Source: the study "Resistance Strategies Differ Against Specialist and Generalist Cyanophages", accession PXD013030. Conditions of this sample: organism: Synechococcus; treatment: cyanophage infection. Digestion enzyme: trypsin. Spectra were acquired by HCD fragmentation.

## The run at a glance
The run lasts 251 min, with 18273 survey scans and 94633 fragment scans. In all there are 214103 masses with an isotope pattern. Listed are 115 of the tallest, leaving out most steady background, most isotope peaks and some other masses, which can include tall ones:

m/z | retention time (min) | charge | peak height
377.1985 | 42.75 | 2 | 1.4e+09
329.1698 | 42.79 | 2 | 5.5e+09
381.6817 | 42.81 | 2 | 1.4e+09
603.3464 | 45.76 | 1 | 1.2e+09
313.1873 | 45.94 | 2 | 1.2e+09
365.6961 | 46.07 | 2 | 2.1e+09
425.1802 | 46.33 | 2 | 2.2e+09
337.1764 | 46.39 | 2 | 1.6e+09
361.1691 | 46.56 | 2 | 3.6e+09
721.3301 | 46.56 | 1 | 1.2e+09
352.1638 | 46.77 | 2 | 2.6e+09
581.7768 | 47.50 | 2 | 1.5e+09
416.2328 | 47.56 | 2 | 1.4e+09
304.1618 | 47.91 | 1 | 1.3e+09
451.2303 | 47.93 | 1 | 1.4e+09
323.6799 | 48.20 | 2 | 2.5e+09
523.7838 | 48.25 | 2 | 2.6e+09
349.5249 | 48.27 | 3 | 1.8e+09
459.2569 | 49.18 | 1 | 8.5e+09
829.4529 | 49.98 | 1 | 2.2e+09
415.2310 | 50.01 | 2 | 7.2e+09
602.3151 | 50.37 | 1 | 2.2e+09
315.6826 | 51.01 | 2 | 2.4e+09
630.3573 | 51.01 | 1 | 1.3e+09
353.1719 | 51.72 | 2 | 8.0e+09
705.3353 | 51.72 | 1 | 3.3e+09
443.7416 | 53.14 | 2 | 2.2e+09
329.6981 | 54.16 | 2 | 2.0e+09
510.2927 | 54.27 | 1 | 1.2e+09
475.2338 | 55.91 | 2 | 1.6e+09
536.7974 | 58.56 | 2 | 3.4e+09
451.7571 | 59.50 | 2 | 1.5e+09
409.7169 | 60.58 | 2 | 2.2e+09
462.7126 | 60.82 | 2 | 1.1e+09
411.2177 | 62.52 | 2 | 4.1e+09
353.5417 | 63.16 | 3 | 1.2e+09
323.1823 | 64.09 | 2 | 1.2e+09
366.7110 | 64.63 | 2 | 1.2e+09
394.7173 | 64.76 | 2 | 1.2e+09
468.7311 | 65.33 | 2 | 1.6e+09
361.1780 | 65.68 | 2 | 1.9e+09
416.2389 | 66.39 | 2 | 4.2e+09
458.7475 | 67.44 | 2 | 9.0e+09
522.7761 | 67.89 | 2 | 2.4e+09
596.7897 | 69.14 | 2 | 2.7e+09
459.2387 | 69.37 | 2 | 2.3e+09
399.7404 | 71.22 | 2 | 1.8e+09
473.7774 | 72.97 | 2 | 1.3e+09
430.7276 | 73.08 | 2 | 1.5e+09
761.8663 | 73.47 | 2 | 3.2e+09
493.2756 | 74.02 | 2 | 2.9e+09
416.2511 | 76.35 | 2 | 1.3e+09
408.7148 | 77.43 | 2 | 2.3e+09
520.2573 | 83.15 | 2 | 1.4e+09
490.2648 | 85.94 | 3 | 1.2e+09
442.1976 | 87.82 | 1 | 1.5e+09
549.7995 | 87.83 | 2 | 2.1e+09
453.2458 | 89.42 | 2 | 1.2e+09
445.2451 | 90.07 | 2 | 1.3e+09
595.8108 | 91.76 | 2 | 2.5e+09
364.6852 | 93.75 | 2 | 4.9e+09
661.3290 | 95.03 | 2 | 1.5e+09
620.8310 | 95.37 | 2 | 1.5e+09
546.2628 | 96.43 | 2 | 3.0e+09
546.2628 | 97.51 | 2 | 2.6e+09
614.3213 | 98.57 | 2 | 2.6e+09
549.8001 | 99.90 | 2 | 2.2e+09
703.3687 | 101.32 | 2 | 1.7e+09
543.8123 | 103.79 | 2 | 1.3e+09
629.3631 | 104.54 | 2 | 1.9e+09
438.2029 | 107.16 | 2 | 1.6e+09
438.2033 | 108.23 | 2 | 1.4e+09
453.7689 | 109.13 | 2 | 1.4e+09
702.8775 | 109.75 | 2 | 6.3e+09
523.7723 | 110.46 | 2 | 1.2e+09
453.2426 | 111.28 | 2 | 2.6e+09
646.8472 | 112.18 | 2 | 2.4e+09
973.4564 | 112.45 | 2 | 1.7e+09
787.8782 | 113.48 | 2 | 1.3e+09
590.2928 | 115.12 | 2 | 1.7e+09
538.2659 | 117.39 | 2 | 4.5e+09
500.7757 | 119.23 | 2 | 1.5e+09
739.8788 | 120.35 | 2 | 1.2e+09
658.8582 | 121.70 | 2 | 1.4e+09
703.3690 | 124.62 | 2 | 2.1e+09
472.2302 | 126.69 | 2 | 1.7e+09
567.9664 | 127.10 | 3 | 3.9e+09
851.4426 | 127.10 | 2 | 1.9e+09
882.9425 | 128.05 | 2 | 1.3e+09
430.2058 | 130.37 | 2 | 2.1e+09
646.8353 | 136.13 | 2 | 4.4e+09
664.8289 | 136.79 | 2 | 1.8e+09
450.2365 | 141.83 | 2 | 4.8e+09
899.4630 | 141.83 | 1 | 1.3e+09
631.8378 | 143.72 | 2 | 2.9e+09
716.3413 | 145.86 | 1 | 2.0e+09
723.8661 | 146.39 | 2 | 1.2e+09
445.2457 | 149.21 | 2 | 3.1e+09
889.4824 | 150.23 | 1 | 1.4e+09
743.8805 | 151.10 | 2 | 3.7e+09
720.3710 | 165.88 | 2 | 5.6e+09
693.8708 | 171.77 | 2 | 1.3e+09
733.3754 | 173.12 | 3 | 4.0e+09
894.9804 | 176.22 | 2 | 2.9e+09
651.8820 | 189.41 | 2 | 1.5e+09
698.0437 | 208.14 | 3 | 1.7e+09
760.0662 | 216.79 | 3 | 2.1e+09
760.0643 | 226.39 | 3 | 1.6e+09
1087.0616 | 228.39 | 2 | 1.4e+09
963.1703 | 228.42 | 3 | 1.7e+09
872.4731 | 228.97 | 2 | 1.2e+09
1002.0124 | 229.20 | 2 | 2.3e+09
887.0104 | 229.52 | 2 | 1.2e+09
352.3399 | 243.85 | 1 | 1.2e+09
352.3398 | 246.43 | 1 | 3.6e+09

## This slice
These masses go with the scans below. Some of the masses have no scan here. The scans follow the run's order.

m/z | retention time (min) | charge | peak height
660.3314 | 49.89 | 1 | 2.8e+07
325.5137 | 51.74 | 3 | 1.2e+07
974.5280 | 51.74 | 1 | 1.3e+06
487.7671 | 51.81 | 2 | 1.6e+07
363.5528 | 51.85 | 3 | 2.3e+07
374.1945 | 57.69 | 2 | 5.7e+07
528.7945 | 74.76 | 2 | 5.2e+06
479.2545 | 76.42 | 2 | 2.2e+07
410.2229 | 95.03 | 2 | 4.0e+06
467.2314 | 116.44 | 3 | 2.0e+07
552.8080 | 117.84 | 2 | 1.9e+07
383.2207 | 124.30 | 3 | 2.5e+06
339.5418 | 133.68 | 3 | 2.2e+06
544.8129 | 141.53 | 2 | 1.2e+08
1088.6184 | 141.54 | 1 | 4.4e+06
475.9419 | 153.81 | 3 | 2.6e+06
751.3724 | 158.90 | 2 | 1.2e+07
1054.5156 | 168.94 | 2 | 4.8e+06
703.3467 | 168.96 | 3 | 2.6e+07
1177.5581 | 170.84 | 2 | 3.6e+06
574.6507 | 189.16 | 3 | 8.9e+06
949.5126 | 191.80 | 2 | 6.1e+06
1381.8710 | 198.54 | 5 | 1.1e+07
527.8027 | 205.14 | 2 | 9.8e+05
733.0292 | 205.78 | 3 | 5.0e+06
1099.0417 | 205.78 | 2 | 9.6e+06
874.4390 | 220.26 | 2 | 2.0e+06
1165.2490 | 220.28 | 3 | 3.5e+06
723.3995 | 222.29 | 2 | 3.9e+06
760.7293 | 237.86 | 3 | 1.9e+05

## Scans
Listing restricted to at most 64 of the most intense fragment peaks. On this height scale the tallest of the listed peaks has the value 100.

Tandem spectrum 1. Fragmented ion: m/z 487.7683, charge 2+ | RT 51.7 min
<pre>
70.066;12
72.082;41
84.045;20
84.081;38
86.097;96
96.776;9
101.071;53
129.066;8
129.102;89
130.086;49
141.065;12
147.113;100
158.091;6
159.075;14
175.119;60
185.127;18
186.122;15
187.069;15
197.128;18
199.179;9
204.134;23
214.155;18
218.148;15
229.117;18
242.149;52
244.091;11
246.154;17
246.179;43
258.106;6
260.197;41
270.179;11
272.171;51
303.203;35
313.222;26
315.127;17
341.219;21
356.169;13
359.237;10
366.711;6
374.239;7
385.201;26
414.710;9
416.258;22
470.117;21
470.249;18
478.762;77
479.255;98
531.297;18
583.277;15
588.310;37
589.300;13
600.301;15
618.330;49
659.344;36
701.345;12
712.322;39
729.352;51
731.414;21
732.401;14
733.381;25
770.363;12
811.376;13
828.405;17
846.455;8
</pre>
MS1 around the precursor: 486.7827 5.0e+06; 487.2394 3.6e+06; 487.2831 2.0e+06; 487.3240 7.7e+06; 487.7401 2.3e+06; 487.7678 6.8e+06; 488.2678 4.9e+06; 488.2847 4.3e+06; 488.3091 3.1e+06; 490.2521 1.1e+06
Interpreted peaks:
147.113,y1
246.179,y2
733.381,y6
846.455,y7
242.149,b2
600.301,b5
729.352,b6
828.405,b7
414.710,b7++
129.102,y1-H2O
130.086,y1-NH3
583.277,b5-NH3
712.322,b6-NH3
356.169,b6-H2O++
811.376,b7-NH3
101.071,a1
214.155,a2
478.762,precursor-H2O++
479.255,precursor-NH3++
229.117,int(EV)
72.082,immonium V
84.045,immonium E-H2O
84.081,immonium K-NH3
86.097,immonium L/I
Best match: QLSRDEVK [fairly confident]

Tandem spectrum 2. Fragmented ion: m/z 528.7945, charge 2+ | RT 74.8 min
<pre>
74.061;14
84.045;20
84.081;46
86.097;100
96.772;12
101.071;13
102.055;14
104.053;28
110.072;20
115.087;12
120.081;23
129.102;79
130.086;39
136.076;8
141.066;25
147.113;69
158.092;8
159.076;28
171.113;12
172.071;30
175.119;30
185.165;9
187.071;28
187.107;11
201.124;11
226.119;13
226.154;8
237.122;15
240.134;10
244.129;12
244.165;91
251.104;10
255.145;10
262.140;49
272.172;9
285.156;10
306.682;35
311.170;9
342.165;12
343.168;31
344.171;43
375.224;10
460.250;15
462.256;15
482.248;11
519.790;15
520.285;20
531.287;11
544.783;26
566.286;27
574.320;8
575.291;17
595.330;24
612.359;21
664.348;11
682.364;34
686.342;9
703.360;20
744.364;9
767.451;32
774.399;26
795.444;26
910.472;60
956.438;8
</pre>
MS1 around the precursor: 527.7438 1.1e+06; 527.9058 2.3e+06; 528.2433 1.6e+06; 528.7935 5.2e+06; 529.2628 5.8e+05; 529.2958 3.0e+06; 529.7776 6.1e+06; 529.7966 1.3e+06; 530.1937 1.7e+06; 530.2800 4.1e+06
Interpreted peaks:
147.113,y1
262.140,y2
375.224,y3
462.256,y4
482.248,b5
595.330,b6
682.364,b7
795.444,b8
910.472,b9
129.102,y1-H2O
130.086,y1-NH3
244.129,y2-H2O
664.348,b7-H2O
767.451,a8
519.790,precursor-H2O++
520.285,precursor-NH3++
285.156,int(NGL)
84.081,immonium K-NH3
86.097,immonium L/I
Best match: RGPNGLSLDK [confident]

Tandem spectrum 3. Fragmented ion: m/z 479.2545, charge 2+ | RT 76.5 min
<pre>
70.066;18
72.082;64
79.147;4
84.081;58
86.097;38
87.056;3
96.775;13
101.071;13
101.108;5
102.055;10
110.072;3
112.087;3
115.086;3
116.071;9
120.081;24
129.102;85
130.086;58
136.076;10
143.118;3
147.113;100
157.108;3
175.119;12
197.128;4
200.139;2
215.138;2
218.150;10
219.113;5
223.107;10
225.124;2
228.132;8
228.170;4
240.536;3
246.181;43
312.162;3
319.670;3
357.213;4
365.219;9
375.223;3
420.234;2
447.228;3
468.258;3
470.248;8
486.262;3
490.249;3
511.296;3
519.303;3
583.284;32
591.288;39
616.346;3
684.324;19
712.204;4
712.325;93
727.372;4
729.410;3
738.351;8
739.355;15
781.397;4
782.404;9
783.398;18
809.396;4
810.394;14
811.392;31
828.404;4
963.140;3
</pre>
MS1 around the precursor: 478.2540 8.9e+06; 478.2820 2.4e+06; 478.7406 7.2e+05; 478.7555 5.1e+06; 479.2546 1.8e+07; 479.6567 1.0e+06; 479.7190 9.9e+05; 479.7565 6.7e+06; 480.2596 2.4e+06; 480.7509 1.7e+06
Against scan 1, this peptide measures about 17.03 Da lighter. Recurring here: scan 1's y1 and y2. Shifted by that mass: scan 1's b2 to 225.124, b5 to 583.284, b6 to 712.325, b7 to 811.392.
Interpreted peaks:
147.113,y1
246.181,y2
375.223,y3
490.249,y4
225.124,b2
468.258,b4
583.284,b5
712.325,b6
811.392,b7
129.102,y1-H2O
130.086,y1-NH3
228.170,y2-H2O
357.213,y3-H2O
197.128,a2
783.398,a7
470.248,precursor-H2O++
72.082,immonium V
84.081,immonium K-NH3
86.097,immonium L/I
101.071,immonium Q
101.108,immonium K
102.055,immonium E
112.087,immonium R-NH3
Best match: (-17.03)-QLSRDEVK [confident]

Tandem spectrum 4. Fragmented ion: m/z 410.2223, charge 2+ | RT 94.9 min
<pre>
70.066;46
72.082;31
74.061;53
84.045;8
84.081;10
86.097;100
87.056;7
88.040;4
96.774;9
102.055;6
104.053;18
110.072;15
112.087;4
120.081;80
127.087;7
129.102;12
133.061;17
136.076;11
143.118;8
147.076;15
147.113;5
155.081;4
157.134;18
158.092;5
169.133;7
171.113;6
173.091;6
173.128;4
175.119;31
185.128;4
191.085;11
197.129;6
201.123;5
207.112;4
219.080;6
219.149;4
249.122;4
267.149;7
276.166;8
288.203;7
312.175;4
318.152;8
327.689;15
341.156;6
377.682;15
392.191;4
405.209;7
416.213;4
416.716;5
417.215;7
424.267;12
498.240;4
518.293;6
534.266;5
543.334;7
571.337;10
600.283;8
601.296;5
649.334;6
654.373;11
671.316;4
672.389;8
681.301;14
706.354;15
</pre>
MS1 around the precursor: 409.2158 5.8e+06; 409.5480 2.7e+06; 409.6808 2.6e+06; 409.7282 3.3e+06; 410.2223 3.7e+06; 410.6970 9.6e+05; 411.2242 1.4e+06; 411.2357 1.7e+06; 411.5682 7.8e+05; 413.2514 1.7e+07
Interpreted peaks:
175.119,y1
276.166,y2
405.209,y3
518.293,y4
649.334,y5
706.354,y6
171.113,b2
158.092,y1-NH3
143.118,a2
74.061,immonium T
84.045,immonium E-H2O
86.097,immonium L/I
102.055,immonium E
104.053,immonium M
112.087,immonium R-NH3
Best match: LGMIETR [fairly confident]

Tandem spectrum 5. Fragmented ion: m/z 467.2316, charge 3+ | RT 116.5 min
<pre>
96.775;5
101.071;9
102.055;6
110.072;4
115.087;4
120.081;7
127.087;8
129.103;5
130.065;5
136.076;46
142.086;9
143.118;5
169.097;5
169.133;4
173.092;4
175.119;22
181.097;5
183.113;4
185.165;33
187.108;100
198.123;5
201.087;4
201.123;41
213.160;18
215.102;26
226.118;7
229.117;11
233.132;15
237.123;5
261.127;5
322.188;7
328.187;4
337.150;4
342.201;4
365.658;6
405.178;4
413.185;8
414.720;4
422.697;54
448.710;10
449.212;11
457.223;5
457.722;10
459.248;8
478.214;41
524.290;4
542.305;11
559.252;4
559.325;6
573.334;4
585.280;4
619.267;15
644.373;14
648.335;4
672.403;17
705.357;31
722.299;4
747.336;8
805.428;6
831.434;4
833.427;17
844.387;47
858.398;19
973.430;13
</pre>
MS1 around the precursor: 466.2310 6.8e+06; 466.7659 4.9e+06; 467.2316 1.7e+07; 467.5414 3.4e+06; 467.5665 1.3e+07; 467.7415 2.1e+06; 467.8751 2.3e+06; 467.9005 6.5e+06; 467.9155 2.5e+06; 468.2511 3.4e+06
Interpreted peaks:
175.119,y1
322.188,y2
459.248,y3
747.336,y5
844.387,y6
422.697,y6++
973.430,y7
215.102,b2
328.187,b3
365.658,y5-NH3++
478.214,y7-H2O++
187.108,a2
185.165,int(VL-CO)
198.123,int(PQ-CO)
201.123,int(VE-CO)
213.160,int(VL)
226.118,int(PQ)
229.117,int(VE)
342.201,int(LVE)
101.071,immonium Q
102.055,immonium E
110.072,immonium H
120.081,immonium F
Best match: DVLVEPQC(+57.02)HFR [confident]

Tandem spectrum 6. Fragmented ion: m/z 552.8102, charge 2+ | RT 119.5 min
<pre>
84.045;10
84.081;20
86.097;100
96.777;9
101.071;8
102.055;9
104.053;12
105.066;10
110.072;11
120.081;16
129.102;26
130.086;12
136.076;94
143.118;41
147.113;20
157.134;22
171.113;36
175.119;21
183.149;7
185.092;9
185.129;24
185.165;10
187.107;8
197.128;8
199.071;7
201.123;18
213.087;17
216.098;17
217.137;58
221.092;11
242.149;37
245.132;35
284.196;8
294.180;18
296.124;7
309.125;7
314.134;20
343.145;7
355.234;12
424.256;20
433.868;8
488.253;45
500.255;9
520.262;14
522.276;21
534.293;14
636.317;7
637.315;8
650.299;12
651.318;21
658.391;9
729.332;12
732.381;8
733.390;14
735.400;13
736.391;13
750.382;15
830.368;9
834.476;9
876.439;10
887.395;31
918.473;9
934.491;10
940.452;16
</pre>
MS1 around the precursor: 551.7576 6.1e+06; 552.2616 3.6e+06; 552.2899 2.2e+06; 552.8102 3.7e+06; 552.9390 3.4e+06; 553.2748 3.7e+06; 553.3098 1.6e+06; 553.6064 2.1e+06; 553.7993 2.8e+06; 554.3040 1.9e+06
Interpreted peaks:
147.113,y1
488.253,y4
651.318,y5
750.382,y6
171.113,b2
242.149,b3
355.234,b4
129.102,y1-H2O
130.086,y1-NH3
424.256,y4-CH4SO
143.118,a2
284.196,int(VAL)
84.081,immonium K-NH3
86.097,immonium L/I
104.053,immonium M
136.076,immonium Y
Best match: AVALVYPPM(+15.99)K [confident]

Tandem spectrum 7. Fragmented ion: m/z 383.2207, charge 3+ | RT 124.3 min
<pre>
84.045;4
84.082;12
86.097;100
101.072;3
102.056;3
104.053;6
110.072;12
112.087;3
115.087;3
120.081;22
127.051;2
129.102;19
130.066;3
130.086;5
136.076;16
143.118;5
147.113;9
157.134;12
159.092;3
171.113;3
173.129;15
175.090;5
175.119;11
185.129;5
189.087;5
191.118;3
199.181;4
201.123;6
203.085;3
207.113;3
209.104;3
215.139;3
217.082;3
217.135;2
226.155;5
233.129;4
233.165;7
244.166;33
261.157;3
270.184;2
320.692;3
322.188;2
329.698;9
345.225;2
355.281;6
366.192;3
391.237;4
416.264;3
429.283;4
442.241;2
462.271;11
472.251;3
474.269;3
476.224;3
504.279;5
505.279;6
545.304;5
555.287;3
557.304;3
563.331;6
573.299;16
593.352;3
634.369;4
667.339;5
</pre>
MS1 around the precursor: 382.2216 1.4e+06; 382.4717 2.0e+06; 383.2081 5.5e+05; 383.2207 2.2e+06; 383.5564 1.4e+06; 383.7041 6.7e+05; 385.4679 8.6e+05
Interpreted peaks:
147.113,y1
244.166,y2
391.237,y3
462.271,y4
474.269,y8++
201.123,b2
472.251,b4
573.299,b5
129.102,y1-H2O
130.086,y1-NH3
226.155,y2-H2O
329.698,y6-H2O++
555.287,b5-H2O
173.129,a2
545.304,a5
157.134,int(IA-CO)
185.129,int(IA)
189.087,int(DT-CO)
215.139,int(TI)
217.082,int(DT)
84.082,immonium K-NH3
86.097,immonium L/I
112.087,immonium R-NH3
120.081,immonium F
Best match: SIRDTIAFPK [confident]

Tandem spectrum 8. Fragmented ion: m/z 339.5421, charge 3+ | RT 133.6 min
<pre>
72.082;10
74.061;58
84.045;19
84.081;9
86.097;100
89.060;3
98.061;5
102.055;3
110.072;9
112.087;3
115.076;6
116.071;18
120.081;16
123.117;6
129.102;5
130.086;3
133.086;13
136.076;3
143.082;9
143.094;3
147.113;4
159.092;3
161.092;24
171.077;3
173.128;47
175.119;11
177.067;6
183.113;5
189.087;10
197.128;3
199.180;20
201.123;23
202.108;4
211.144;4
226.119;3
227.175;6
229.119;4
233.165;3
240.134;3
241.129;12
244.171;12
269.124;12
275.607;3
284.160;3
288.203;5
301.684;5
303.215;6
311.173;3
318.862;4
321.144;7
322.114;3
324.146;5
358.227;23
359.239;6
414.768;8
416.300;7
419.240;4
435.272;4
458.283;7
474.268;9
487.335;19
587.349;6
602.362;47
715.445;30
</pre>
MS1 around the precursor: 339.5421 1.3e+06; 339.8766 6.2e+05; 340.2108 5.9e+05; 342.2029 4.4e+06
Interpreted peaks:
147.113,y1
74.061,y1++
303.215,y2
416.300,y3
487.335,y4
244.171,y4++
602.362,y5
301.684,y5++
715.445,y6
358.227,y6++
414.768,y7++
458.283,y8++
189.087,b2
129.102,y1-H2O
130.086,y1-NH3
171.077,b2-H2O
284.160,b3-H2O
161.092,a2
173.128,int(SL-CO)
183.113,int(SL-H2O)
199.180,int(LL-CO)
201.123,int(SL)
227.175,int(LL)
229.119,int(LD)
84.081,immonium K-NH3
86.097,immonium L/I
112.087,immonium R-NH3
Best match: TSLLDAIRK [confident]

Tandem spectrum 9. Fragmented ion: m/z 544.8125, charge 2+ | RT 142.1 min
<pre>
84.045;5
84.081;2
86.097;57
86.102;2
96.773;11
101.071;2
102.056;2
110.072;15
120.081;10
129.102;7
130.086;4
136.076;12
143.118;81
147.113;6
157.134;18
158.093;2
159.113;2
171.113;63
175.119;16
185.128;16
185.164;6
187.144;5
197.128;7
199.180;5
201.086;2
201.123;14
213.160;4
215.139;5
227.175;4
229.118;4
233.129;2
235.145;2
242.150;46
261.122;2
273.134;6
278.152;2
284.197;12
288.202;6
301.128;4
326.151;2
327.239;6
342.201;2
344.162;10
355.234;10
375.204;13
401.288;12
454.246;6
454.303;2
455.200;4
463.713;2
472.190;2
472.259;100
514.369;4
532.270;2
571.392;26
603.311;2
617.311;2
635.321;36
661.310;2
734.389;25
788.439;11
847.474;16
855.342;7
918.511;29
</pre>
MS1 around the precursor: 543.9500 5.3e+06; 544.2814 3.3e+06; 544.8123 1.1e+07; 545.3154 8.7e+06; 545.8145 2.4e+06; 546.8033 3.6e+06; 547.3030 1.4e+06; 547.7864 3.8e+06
Against scan 6, the neutral mass is about 16.00 Da lighter. The peaks in common include scan 6's b2, b3, b4 and y1. Shifted by that mass: scan 6's y4 to 472.259, y5 to 635.321, y6 to 734.389.
Interpreted peaks:
147.113,y1
278.152,y2
375.204,y3
472.259,y4
635.321,y5
734.389,y6
847.474,y7
918.511,y8
171.113,b2
242.150,b3
355.234,b4
454.303,b5
129.102,y1-H2O
130.086,y1-NH3
454.246,y4-H2O
143.118,a2
327.239,a4
157.134,int(AL-CO)
185.128,int(AL)
185.164,int(LV-CO)
213.160,int(LV)
233.129,int(YP-CO)
261.122,int(YP)
284.197,int(VAL)
326.151,int(PPM)
84.081,immonium K-NH3
86.097,immonium L/I
136.076,immonium Y
Best match: AVALVYPPMK [confident]

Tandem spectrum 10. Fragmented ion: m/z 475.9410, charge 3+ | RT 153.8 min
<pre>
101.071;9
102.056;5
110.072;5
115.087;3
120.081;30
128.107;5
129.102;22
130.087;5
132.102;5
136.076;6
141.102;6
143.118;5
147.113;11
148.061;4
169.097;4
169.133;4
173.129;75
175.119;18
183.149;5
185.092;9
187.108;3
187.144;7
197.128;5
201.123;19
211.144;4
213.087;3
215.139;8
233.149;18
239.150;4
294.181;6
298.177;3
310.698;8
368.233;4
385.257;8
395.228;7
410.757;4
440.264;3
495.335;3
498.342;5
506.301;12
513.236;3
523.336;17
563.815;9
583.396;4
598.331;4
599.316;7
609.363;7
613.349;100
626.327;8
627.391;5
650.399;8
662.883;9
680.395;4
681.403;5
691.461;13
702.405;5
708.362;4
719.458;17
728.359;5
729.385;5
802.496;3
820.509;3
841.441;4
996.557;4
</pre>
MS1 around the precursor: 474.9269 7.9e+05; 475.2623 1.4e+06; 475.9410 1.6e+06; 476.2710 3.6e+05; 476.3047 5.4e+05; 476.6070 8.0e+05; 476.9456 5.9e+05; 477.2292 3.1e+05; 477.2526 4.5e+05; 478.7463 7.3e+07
Interpreted peaks:
175.119,y1
385.257,y3
498.342,y4
506.301,y8++
563.815,y9++
613.349,y10++
662.883,y11++
201.123,b2
368.233,y3-NH3
173.129,a2
183.149,int(LP-CO)
211.144,int(LP)
102.056,immonium E
Best match: TVVDRLDELPIR [confident]

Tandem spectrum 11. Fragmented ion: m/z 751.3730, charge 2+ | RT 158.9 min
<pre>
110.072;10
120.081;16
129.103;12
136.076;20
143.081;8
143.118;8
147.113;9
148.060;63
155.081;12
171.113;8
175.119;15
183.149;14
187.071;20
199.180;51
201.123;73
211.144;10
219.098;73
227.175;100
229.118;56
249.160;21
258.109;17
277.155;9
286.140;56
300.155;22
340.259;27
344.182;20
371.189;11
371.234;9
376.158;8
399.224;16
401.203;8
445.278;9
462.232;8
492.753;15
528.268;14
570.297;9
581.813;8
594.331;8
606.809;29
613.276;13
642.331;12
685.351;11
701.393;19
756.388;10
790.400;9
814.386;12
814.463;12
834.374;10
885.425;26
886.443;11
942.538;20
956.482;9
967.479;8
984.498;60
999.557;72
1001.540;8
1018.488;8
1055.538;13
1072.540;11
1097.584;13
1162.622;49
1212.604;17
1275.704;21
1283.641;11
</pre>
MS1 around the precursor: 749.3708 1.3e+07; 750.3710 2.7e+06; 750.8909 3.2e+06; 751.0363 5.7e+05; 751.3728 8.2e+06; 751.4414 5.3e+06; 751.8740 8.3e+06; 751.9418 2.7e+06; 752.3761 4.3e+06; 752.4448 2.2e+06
Interpreted peaks:
148.060,y1
219.098,y2
229.118,b2
286.140,b3
399.224,b4
528.268,b5
885.425,b8
984.498,b9
492.753,b9++
1097.584,b10
1212.604,b11
606.809,b11++
1283.641,b12
642.331,b12++
685.351,y13-NH3++
967.479,b9-NH3
201.123,a2
143.081,int(AA)
143.118,int(LG-CO)
171.113,int(LG)
187.071,int(DA)
258.109,int(DAA)
300.155,int(GLE)
371.189,int(LDAA)
Best match: DLGLENKDVLDAAE [confident]

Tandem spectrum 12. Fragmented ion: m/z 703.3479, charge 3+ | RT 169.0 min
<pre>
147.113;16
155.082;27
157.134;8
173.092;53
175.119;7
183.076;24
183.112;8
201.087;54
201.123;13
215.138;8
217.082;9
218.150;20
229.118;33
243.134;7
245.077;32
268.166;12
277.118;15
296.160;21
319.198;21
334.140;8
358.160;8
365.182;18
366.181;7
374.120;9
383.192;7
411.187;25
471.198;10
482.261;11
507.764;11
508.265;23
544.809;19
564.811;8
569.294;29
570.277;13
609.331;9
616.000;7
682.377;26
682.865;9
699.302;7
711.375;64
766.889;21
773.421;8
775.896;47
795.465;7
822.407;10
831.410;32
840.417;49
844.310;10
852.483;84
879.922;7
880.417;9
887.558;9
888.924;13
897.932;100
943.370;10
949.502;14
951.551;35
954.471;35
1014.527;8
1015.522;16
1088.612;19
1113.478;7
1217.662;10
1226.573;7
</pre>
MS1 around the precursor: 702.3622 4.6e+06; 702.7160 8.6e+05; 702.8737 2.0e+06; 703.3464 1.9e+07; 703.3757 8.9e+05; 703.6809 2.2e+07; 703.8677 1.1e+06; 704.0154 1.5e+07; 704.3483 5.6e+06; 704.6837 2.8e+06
Interpreted peaks:
147.113,y1
218.150,y2
319.198,y3
482.261,y4
569.294,y5
682.377,y6
795.465,y7
852.483,y8
951.551,y9
1088.612,y10
544.809,y10++
1217.662,y11
609.331,y11++
682.865,y12++
711.375,y13++
775.896,y14++
840.417,y15++
897.932,y16++
954.471,y17++
201.087,b2
201.123,y2-NH3
766.889,y14-H2O++
831.410,y15-H2O++
888.924,y16-H2O++
183.076,b2-H2O
296.160,b3-H2O
411.187,b4-H2O
173.092,a2
217.082,int(DE-CO)
229.118,int(LD)
245.077,int(DE)
277.118,int(FE)
334.140,int(EGF)
358.160,int(LDE)
366.181,int(EHV)
374.120,int(DEE)
471.198,int(GFEH)
Best match: EALDEEGFEHVGIISYTAK [confident]

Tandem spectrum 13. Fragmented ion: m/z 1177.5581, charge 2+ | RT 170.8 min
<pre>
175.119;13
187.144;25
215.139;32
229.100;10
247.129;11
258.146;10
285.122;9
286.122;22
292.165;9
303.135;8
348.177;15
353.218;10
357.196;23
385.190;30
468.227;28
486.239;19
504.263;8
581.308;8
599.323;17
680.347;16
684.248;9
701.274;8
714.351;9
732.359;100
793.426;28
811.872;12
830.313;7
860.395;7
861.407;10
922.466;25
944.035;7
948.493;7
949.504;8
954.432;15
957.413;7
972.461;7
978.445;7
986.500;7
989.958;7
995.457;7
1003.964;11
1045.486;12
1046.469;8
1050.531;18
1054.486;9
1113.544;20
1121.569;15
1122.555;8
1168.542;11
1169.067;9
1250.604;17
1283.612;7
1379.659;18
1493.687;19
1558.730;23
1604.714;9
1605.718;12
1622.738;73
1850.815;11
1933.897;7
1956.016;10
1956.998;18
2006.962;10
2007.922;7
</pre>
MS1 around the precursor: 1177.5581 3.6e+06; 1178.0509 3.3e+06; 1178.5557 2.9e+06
Interpreted peaks: no ion series assigned
Best match: no reliable match

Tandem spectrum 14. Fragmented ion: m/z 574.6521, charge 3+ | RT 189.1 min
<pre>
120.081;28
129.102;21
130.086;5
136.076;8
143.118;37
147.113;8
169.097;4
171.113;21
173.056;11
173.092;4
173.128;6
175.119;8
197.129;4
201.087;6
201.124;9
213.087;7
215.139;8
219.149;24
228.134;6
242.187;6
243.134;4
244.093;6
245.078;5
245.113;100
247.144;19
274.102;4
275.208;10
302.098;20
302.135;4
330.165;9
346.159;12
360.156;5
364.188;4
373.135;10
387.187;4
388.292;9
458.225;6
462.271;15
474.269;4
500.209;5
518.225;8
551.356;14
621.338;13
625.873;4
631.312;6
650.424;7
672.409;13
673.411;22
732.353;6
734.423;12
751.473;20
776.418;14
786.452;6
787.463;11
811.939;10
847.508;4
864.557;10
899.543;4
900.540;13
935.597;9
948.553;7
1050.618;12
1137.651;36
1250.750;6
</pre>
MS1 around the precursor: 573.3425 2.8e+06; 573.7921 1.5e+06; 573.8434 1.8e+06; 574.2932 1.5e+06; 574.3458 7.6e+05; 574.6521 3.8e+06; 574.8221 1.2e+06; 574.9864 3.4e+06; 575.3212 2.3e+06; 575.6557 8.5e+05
Interpreted peaks: no ion series assigned
Best match: no confident match

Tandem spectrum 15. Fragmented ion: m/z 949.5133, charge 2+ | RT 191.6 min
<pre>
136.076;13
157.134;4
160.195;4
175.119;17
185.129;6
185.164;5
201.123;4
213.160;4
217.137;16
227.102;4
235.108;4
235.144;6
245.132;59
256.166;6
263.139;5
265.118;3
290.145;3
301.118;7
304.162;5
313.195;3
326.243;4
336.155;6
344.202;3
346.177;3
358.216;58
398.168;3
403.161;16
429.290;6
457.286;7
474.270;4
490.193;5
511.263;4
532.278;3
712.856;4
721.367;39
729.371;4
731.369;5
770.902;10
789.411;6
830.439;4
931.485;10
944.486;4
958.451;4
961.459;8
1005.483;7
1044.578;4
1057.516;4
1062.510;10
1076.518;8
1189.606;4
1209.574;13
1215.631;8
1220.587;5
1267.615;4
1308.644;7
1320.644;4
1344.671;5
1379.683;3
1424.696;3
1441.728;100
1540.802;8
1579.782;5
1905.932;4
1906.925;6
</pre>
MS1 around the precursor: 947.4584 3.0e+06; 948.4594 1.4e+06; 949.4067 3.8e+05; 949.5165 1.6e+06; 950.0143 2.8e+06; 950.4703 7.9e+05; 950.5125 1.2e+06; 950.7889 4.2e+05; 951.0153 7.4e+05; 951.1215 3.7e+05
Interpreted peaks:
175.119,y1
290.145,y2
474.270,y4
731.369,y6
830.439,y7
931.485,y8
1044.578,y9
1215.631,y11
1344.671,y12
1441.728,y13
721.367,y13++
1540.802,y14
770.902,y14++
245.132,b2
358.216,b3
457.286,b4
1424.696,y13-NH3
712.856,y13-NH3++
217.137,a2
429.290,a4
157.134,int(LA-CO)
185.129,int(LA)
185.164,int(IV-CO)
201.123,int(TV)
213.160,int(IV)
227.102,int(PE)
326.243,int(LIV)
398.168,int(PEGN)
Best match: MLIVPEGNLTVQELADR [confident]

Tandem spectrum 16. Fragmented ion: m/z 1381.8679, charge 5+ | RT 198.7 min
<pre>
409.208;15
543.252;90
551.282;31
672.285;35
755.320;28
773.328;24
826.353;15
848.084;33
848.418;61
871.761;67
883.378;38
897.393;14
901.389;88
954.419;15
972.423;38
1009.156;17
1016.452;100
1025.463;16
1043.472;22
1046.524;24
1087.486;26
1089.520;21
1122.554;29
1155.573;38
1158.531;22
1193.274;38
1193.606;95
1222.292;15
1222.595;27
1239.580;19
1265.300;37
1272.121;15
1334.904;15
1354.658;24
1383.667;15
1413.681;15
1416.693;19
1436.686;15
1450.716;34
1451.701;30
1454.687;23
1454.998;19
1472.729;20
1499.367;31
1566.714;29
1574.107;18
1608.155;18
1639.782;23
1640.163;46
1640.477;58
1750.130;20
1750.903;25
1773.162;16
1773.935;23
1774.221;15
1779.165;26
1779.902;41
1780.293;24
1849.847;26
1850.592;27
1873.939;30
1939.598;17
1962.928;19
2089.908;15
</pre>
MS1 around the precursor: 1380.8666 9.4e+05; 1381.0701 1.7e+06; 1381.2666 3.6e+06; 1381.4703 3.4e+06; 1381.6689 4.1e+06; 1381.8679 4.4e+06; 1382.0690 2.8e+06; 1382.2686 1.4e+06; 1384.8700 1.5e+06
Interpreted peaks: no ion series assigned
Best match: no confident match

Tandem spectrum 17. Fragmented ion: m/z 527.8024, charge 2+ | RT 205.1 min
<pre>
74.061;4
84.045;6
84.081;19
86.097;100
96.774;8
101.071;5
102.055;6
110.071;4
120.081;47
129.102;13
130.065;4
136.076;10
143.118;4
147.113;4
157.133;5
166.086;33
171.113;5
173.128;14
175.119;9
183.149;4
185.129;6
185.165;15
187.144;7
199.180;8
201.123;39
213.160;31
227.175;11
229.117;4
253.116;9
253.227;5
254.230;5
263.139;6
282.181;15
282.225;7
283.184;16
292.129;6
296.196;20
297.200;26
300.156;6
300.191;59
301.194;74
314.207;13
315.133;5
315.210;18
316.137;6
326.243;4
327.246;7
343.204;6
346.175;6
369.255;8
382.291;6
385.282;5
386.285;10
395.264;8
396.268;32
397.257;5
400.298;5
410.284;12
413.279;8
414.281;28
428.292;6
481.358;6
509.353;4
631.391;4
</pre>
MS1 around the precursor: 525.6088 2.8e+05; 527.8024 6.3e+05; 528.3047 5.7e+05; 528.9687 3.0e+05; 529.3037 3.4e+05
Interpreted peaks: no ion series assigned
Best match: unknown

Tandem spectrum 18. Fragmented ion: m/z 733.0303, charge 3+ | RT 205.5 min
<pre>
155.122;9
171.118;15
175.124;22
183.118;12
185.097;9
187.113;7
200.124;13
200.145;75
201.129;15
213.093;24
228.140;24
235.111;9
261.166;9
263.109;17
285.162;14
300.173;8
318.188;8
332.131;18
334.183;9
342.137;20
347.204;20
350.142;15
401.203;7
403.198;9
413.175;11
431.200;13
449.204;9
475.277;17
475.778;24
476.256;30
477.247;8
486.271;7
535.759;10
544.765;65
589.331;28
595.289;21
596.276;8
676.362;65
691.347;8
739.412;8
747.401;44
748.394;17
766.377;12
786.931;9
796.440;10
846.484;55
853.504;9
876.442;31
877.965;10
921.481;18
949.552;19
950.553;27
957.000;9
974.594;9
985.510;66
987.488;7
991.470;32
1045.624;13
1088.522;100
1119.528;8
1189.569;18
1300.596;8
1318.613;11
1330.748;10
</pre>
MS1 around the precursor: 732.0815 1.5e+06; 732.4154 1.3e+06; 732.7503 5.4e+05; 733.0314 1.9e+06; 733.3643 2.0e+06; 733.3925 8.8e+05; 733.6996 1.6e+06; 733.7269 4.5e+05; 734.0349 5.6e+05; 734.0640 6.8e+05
Interpreted peaks:
347.204,y3
589.331,y5
676.362,y6
747.401,y7
876.442,y8
991.470,y9
1088.522,y10
544.765,y10++
1189.569,y11
595.289,y11++
1318.613,y12
449.204,b4
596.276,b5
766.377,b7
535.759,y10-H2O++
1300.596,y12-H2O
691.347,b6-H2O
235.111,a2
401.203,int(GIET)
Best match: FDSVFLGIETPDEASLETAR [confident]

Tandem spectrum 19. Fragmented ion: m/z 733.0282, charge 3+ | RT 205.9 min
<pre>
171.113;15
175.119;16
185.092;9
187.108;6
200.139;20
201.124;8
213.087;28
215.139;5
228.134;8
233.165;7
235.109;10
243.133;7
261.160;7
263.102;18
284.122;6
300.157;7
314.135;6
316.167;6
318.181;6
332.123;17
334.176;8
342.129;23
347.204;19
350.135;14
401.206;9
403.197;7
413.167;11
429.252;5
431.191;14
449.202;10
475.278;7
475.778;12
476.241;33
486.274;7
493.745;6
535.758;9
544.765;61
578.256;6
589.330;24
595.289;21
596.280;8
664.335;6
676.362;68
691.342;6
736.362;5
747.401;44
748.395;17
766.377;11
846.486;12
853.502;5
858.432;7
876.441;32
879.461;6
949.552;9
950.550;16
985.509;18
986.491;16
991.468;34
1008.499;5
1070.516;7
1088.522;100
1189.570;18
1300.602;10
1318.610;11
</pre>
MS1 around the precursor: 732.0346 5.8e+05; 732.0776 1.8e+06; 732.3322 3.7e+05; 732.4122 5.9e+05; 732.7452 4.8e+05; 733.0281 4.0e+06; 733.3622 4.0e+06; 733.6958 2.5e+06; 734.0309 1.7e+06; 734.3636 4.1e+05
Same precursor as scan 18 and at about the same time. Shared peaks include that scan's y7, y8, y9, y10, y10++, y11, y11++ and y12.
Interpreted peaks:
175.119,y1
347.204,y3
589.330,y5
676.362,y6
747.401,y7
876.441,y8
991.468,y9
1088.522,y10
544.765,y10++
1189.570,y11
595.289,y11++
1318.610,y12
263.102,b2
350.135,b3
449.202,b4
766.377,b7
879.461,b8
1008.499,b9
858.432,y8-H2O
1070.516,y10-H2O
535.758,y10-H2O++
1300.602,y12-H2O
332.123,b3-H2O
431.191,b4-H2O
578.256,b5-H2O
691.342,b6-H2O
235.109,a2
171.113,int(LG)
185.092,int(PD-CO)
187.108,int(SV)
201.124,int(SL)
213.087,int(PD)
215.139,int(IE-CO)
233.165,int(FL-CO)
243.133,int(IE)
261.160,int(FL)
300.157,int(GIE)
314.135,int(TPD)
316.167,int(SVF-H2O)
318.181,int(FLG)
334.176,int(SVF)
342.129,int(PDE)
401.206,int(GIET)
413.167,int(PDEA)
Best match: FDSVFLGIETPDEASLETAR [confident]

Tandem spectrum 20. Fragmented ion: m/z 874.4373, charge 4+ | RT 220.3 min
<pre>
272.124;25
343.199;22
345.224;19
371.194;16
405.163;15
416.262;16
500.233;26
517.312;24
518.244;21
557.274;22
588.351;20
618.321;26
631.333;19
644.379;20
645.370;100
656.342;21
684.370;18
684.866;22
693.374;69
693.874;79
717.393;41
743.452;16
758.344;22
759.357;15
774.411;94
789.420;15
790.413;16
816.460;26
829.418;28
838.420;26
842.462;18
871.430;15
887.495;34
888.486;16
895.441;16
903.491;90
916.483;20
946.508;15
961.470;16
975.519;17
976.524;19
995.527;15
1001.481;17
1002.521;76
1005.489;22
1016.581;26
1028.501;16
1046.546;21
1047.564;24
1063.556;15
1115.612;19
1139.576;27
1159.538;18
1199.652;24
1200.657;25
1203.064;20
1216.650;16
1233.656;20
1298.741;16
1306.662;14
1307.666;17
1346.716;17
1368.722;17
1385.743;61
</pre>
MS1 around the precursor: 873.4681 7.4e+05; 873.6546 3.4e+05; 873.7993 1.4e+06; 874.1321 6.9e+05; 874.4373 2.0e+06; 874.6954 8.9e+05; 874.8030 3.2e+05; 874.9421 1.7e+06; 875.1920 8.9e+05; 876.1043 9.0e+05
Interpreted peaks:
345.224,y3
416.262,y4
517.312,y5
588.351,y6
645.370,y7
774.411,y8
887.495,y9
1002.521,y10
1115.612,y11
1216.650,y12
272.124,b3
371.194,b4
557.274,b5
656.342,b6
838.420,b16++
829.418,b16-H2O++
895.441,b17-NH3++
343.199,a4
Best match: VGDVWVGSEHPVVVQSMINEDTLDIEGATAGIR via the M+1 peak [tentative]; else VGDVWVGSEHPVVVQSMIN(+0.98)EDTLDIEGATAGIR [doubtful]
Deamidation and a 13C precursor both add about 1 Da.

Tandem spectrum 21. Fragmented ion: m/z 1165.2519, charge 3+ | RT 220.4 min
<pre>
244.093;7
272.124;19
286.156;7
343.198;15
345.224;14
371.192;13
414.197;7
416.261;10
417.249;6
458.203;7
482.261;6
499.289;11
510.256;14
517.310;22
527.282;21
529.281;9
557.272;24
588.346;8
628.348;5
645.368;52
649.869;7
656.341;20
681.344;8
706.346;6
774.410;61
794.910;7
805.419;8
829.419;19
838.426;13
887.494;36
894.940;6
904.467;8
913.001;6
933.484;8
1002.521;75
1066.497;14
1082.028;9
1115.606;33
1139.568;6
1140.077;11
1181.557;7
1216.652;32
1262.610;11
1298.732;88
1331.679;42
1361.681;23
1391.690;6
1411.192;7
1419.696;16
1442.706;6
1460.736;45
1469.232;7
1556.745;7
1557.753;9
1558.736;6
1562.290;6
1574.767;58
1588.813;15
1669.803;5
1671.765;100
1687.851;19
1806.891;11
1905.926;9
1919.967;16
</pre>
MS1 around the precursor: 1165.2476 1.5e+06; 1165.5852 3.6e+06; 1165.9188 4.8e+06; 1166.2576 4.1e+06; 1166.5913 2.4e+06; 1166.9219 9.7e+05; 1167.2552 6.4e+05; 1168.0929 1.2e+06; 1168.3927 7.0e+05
Interpreted peaks:
345.224,y3
416.261,y4
517.310,y5
588.346,y6
645.368,y7
774.410,y8
887.494,y9
1002.521,y10
1115.606,y11
1216.652,y12
1331.679,y13
1574.767,y15
1687.851,y16
1905.926,y18
1419.696,y27++
1469.232,y28++
272.124,b3
371.192,b4
557.272,b5
656.341,b6
1066.497,b10
1262.610,b12
1361.681,b13
681.344,b13++
1588.813,b15
794.910,b15++
838.426,b16++
1806.891,b17
1919.967,b18
1082.028,b20++
628.348,y7-NH3
1442.706,y14-H2O
1556.745,y15-H2O
1411.192,y27-NH3++
829.419,b16-H2O++
894.940,b17-H2O++
1181.557,b22-NH3++
343.198,a4
244.093,int(NE)
286.156,int(VW)
458.203,int(GDVW)
1557.753,y15-H2O isotope
Best match: VGDVWVGSEHPVVVQSMINEDTLDIEGATAGIR [confident]

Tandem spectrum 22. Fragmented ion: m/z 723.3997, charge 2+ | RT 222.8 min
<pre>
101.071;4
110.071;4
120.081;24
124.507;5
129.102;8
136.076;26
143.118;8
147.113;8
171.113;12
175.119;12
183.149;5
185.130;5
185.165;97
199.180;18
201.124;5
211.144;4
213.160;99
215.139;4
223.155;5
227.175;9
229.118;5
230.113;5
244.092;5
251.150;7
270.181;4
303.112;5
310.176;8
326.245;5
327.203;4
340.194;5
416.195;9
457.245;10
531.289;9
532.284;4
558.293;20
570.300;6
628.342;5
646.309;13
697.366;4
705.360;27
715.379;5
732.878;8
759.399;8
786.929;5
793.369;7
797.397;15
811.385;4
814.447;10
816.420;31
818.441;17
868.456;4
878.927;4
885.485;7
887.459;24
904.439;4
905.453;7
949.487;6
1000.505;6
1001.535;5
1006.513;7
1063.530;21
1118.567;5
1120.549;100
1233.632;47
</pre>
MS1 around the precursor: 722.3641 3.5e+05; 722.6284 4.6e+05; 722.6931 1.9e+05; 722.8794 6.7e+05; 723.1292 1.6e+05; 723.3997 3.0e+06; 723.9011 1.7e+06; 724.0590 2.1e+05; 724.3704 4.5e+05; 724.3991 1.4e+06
Interpreted peaks:
147.113,y1
310.176,y2
457.245,y3
558.293,y4
705.360,y5
818.441,y6
949.487,y7
1006.513,y8
1063.530,y9
1120.549,y10
1233.632,y11
213.160,b2
326.245,b3
628.342,b7
129.102,y1-H2O
185.165,a2
143.118,int(IG-CO)
171.113,int(IG)
199.180,int(LI-CO)
227.175,int(LI)
303.112,int(GGGM)
120.081,immonium F
136.076,immonium Y
Best match: VLIGGGMIFTFYK [confident]

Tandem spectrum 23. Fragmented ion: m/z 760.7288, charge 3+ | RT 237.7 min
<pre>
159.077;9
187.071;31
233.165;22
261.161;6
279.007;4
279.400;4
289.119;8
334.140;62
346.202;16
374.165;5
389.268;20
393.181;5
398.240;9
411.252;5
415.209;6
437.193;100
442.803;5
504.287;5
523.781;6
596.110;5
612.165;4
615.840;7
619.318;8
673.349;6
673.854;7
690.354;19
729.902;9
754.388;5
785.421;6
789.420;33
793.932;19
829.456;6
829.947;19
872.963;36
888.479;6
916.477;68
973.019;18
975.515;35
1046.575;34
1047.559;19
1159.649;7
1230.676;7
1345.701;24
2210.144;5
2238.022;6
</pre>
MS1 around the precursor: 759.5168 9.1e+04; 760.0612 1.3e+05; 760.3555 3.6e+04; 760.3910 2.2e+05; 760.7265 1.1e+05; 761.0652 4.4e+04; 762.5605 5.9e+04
Interpreted peaks:
888.479,y8
1046.575,y10
523.781,y10++
1159.649,y11
1230.676,y12
615.840,y12++
1345.701,y13
673.349,y13++
729.902,y14++
793.932,y15++
1047.559,y20++
187.071,b2
785.421,y15-NH3++
159.077,a2
673.854,y13++ isotope
Best match: GEYLSGSQLDALSATVAE(+14.02)GNKR [doubtful]; else GEYLSGSQLDALSATVAEGNK(+14.02)R [doubtful]
Same sequence; the site is what is uncertain.

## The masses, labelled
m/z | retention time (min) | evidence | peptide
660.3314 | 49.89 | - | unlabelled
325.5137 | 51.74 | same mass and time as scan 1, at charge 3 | QLSRDEVK
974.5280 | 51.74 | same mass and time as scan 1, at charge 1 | QLSRDEVK
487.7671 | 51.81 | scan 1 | QLSRDEVK
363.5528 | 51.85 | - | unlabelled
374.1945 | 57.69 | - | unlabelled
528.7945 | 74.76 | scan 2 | RGPNGLSLDK
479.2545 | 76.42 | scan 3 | (-17.03)-QLSRDEVK
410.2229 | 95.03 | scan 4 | LGMIETR
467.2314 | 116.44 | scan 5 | DVLVEPQC(+57.02)HFR
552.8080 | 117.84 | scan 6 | AVALVYPPM(+15.99)K
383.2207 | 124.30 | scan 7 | SIRDTIAFPK
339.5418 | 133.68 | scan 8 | TSLLDAIRK
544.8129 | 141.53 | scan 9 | AVALVYPPMK
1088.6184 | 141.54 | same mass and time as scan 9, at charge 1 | AVALVYPPMK
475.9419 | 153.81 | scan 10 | TVVDRLDELPIR
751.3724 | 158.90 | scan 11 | DLGLENKDVLDAAE
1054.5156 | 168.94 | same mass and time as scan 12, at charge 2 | EALDEEGFEHVGIISYTAK
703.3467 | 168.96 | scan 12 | EALDEEGFEHVGIISYTAK
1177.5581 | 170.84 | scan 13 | unlabelled
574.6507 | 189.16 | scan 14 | unlabelled
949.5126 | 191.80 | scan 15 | MLIVPEGNLTVQELADR
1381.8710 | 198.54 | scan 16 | unlabelled
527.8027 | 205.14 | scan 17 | unlabelled
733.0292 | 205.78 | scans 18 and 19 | FDSVFLGIETPDEASLETAR
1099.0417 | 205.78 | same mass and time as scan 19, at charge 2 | FDSVFLGIETPDEASLETAR
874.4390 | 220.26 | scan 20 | VGDVWVGSEHPVVVQSMINEDTLDIEGATAGIR via the M+1 peak (uncertain)
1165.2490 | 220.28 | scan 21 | VGDVWVGSEHPVVVQSMINEDTLDIEGATAGIR
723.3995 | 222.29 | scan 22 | VLIGGGMIFTFYK
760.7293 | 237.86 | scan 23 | GEYLSGSQLDALSATVAE(+14.02)GNKR (only a guess)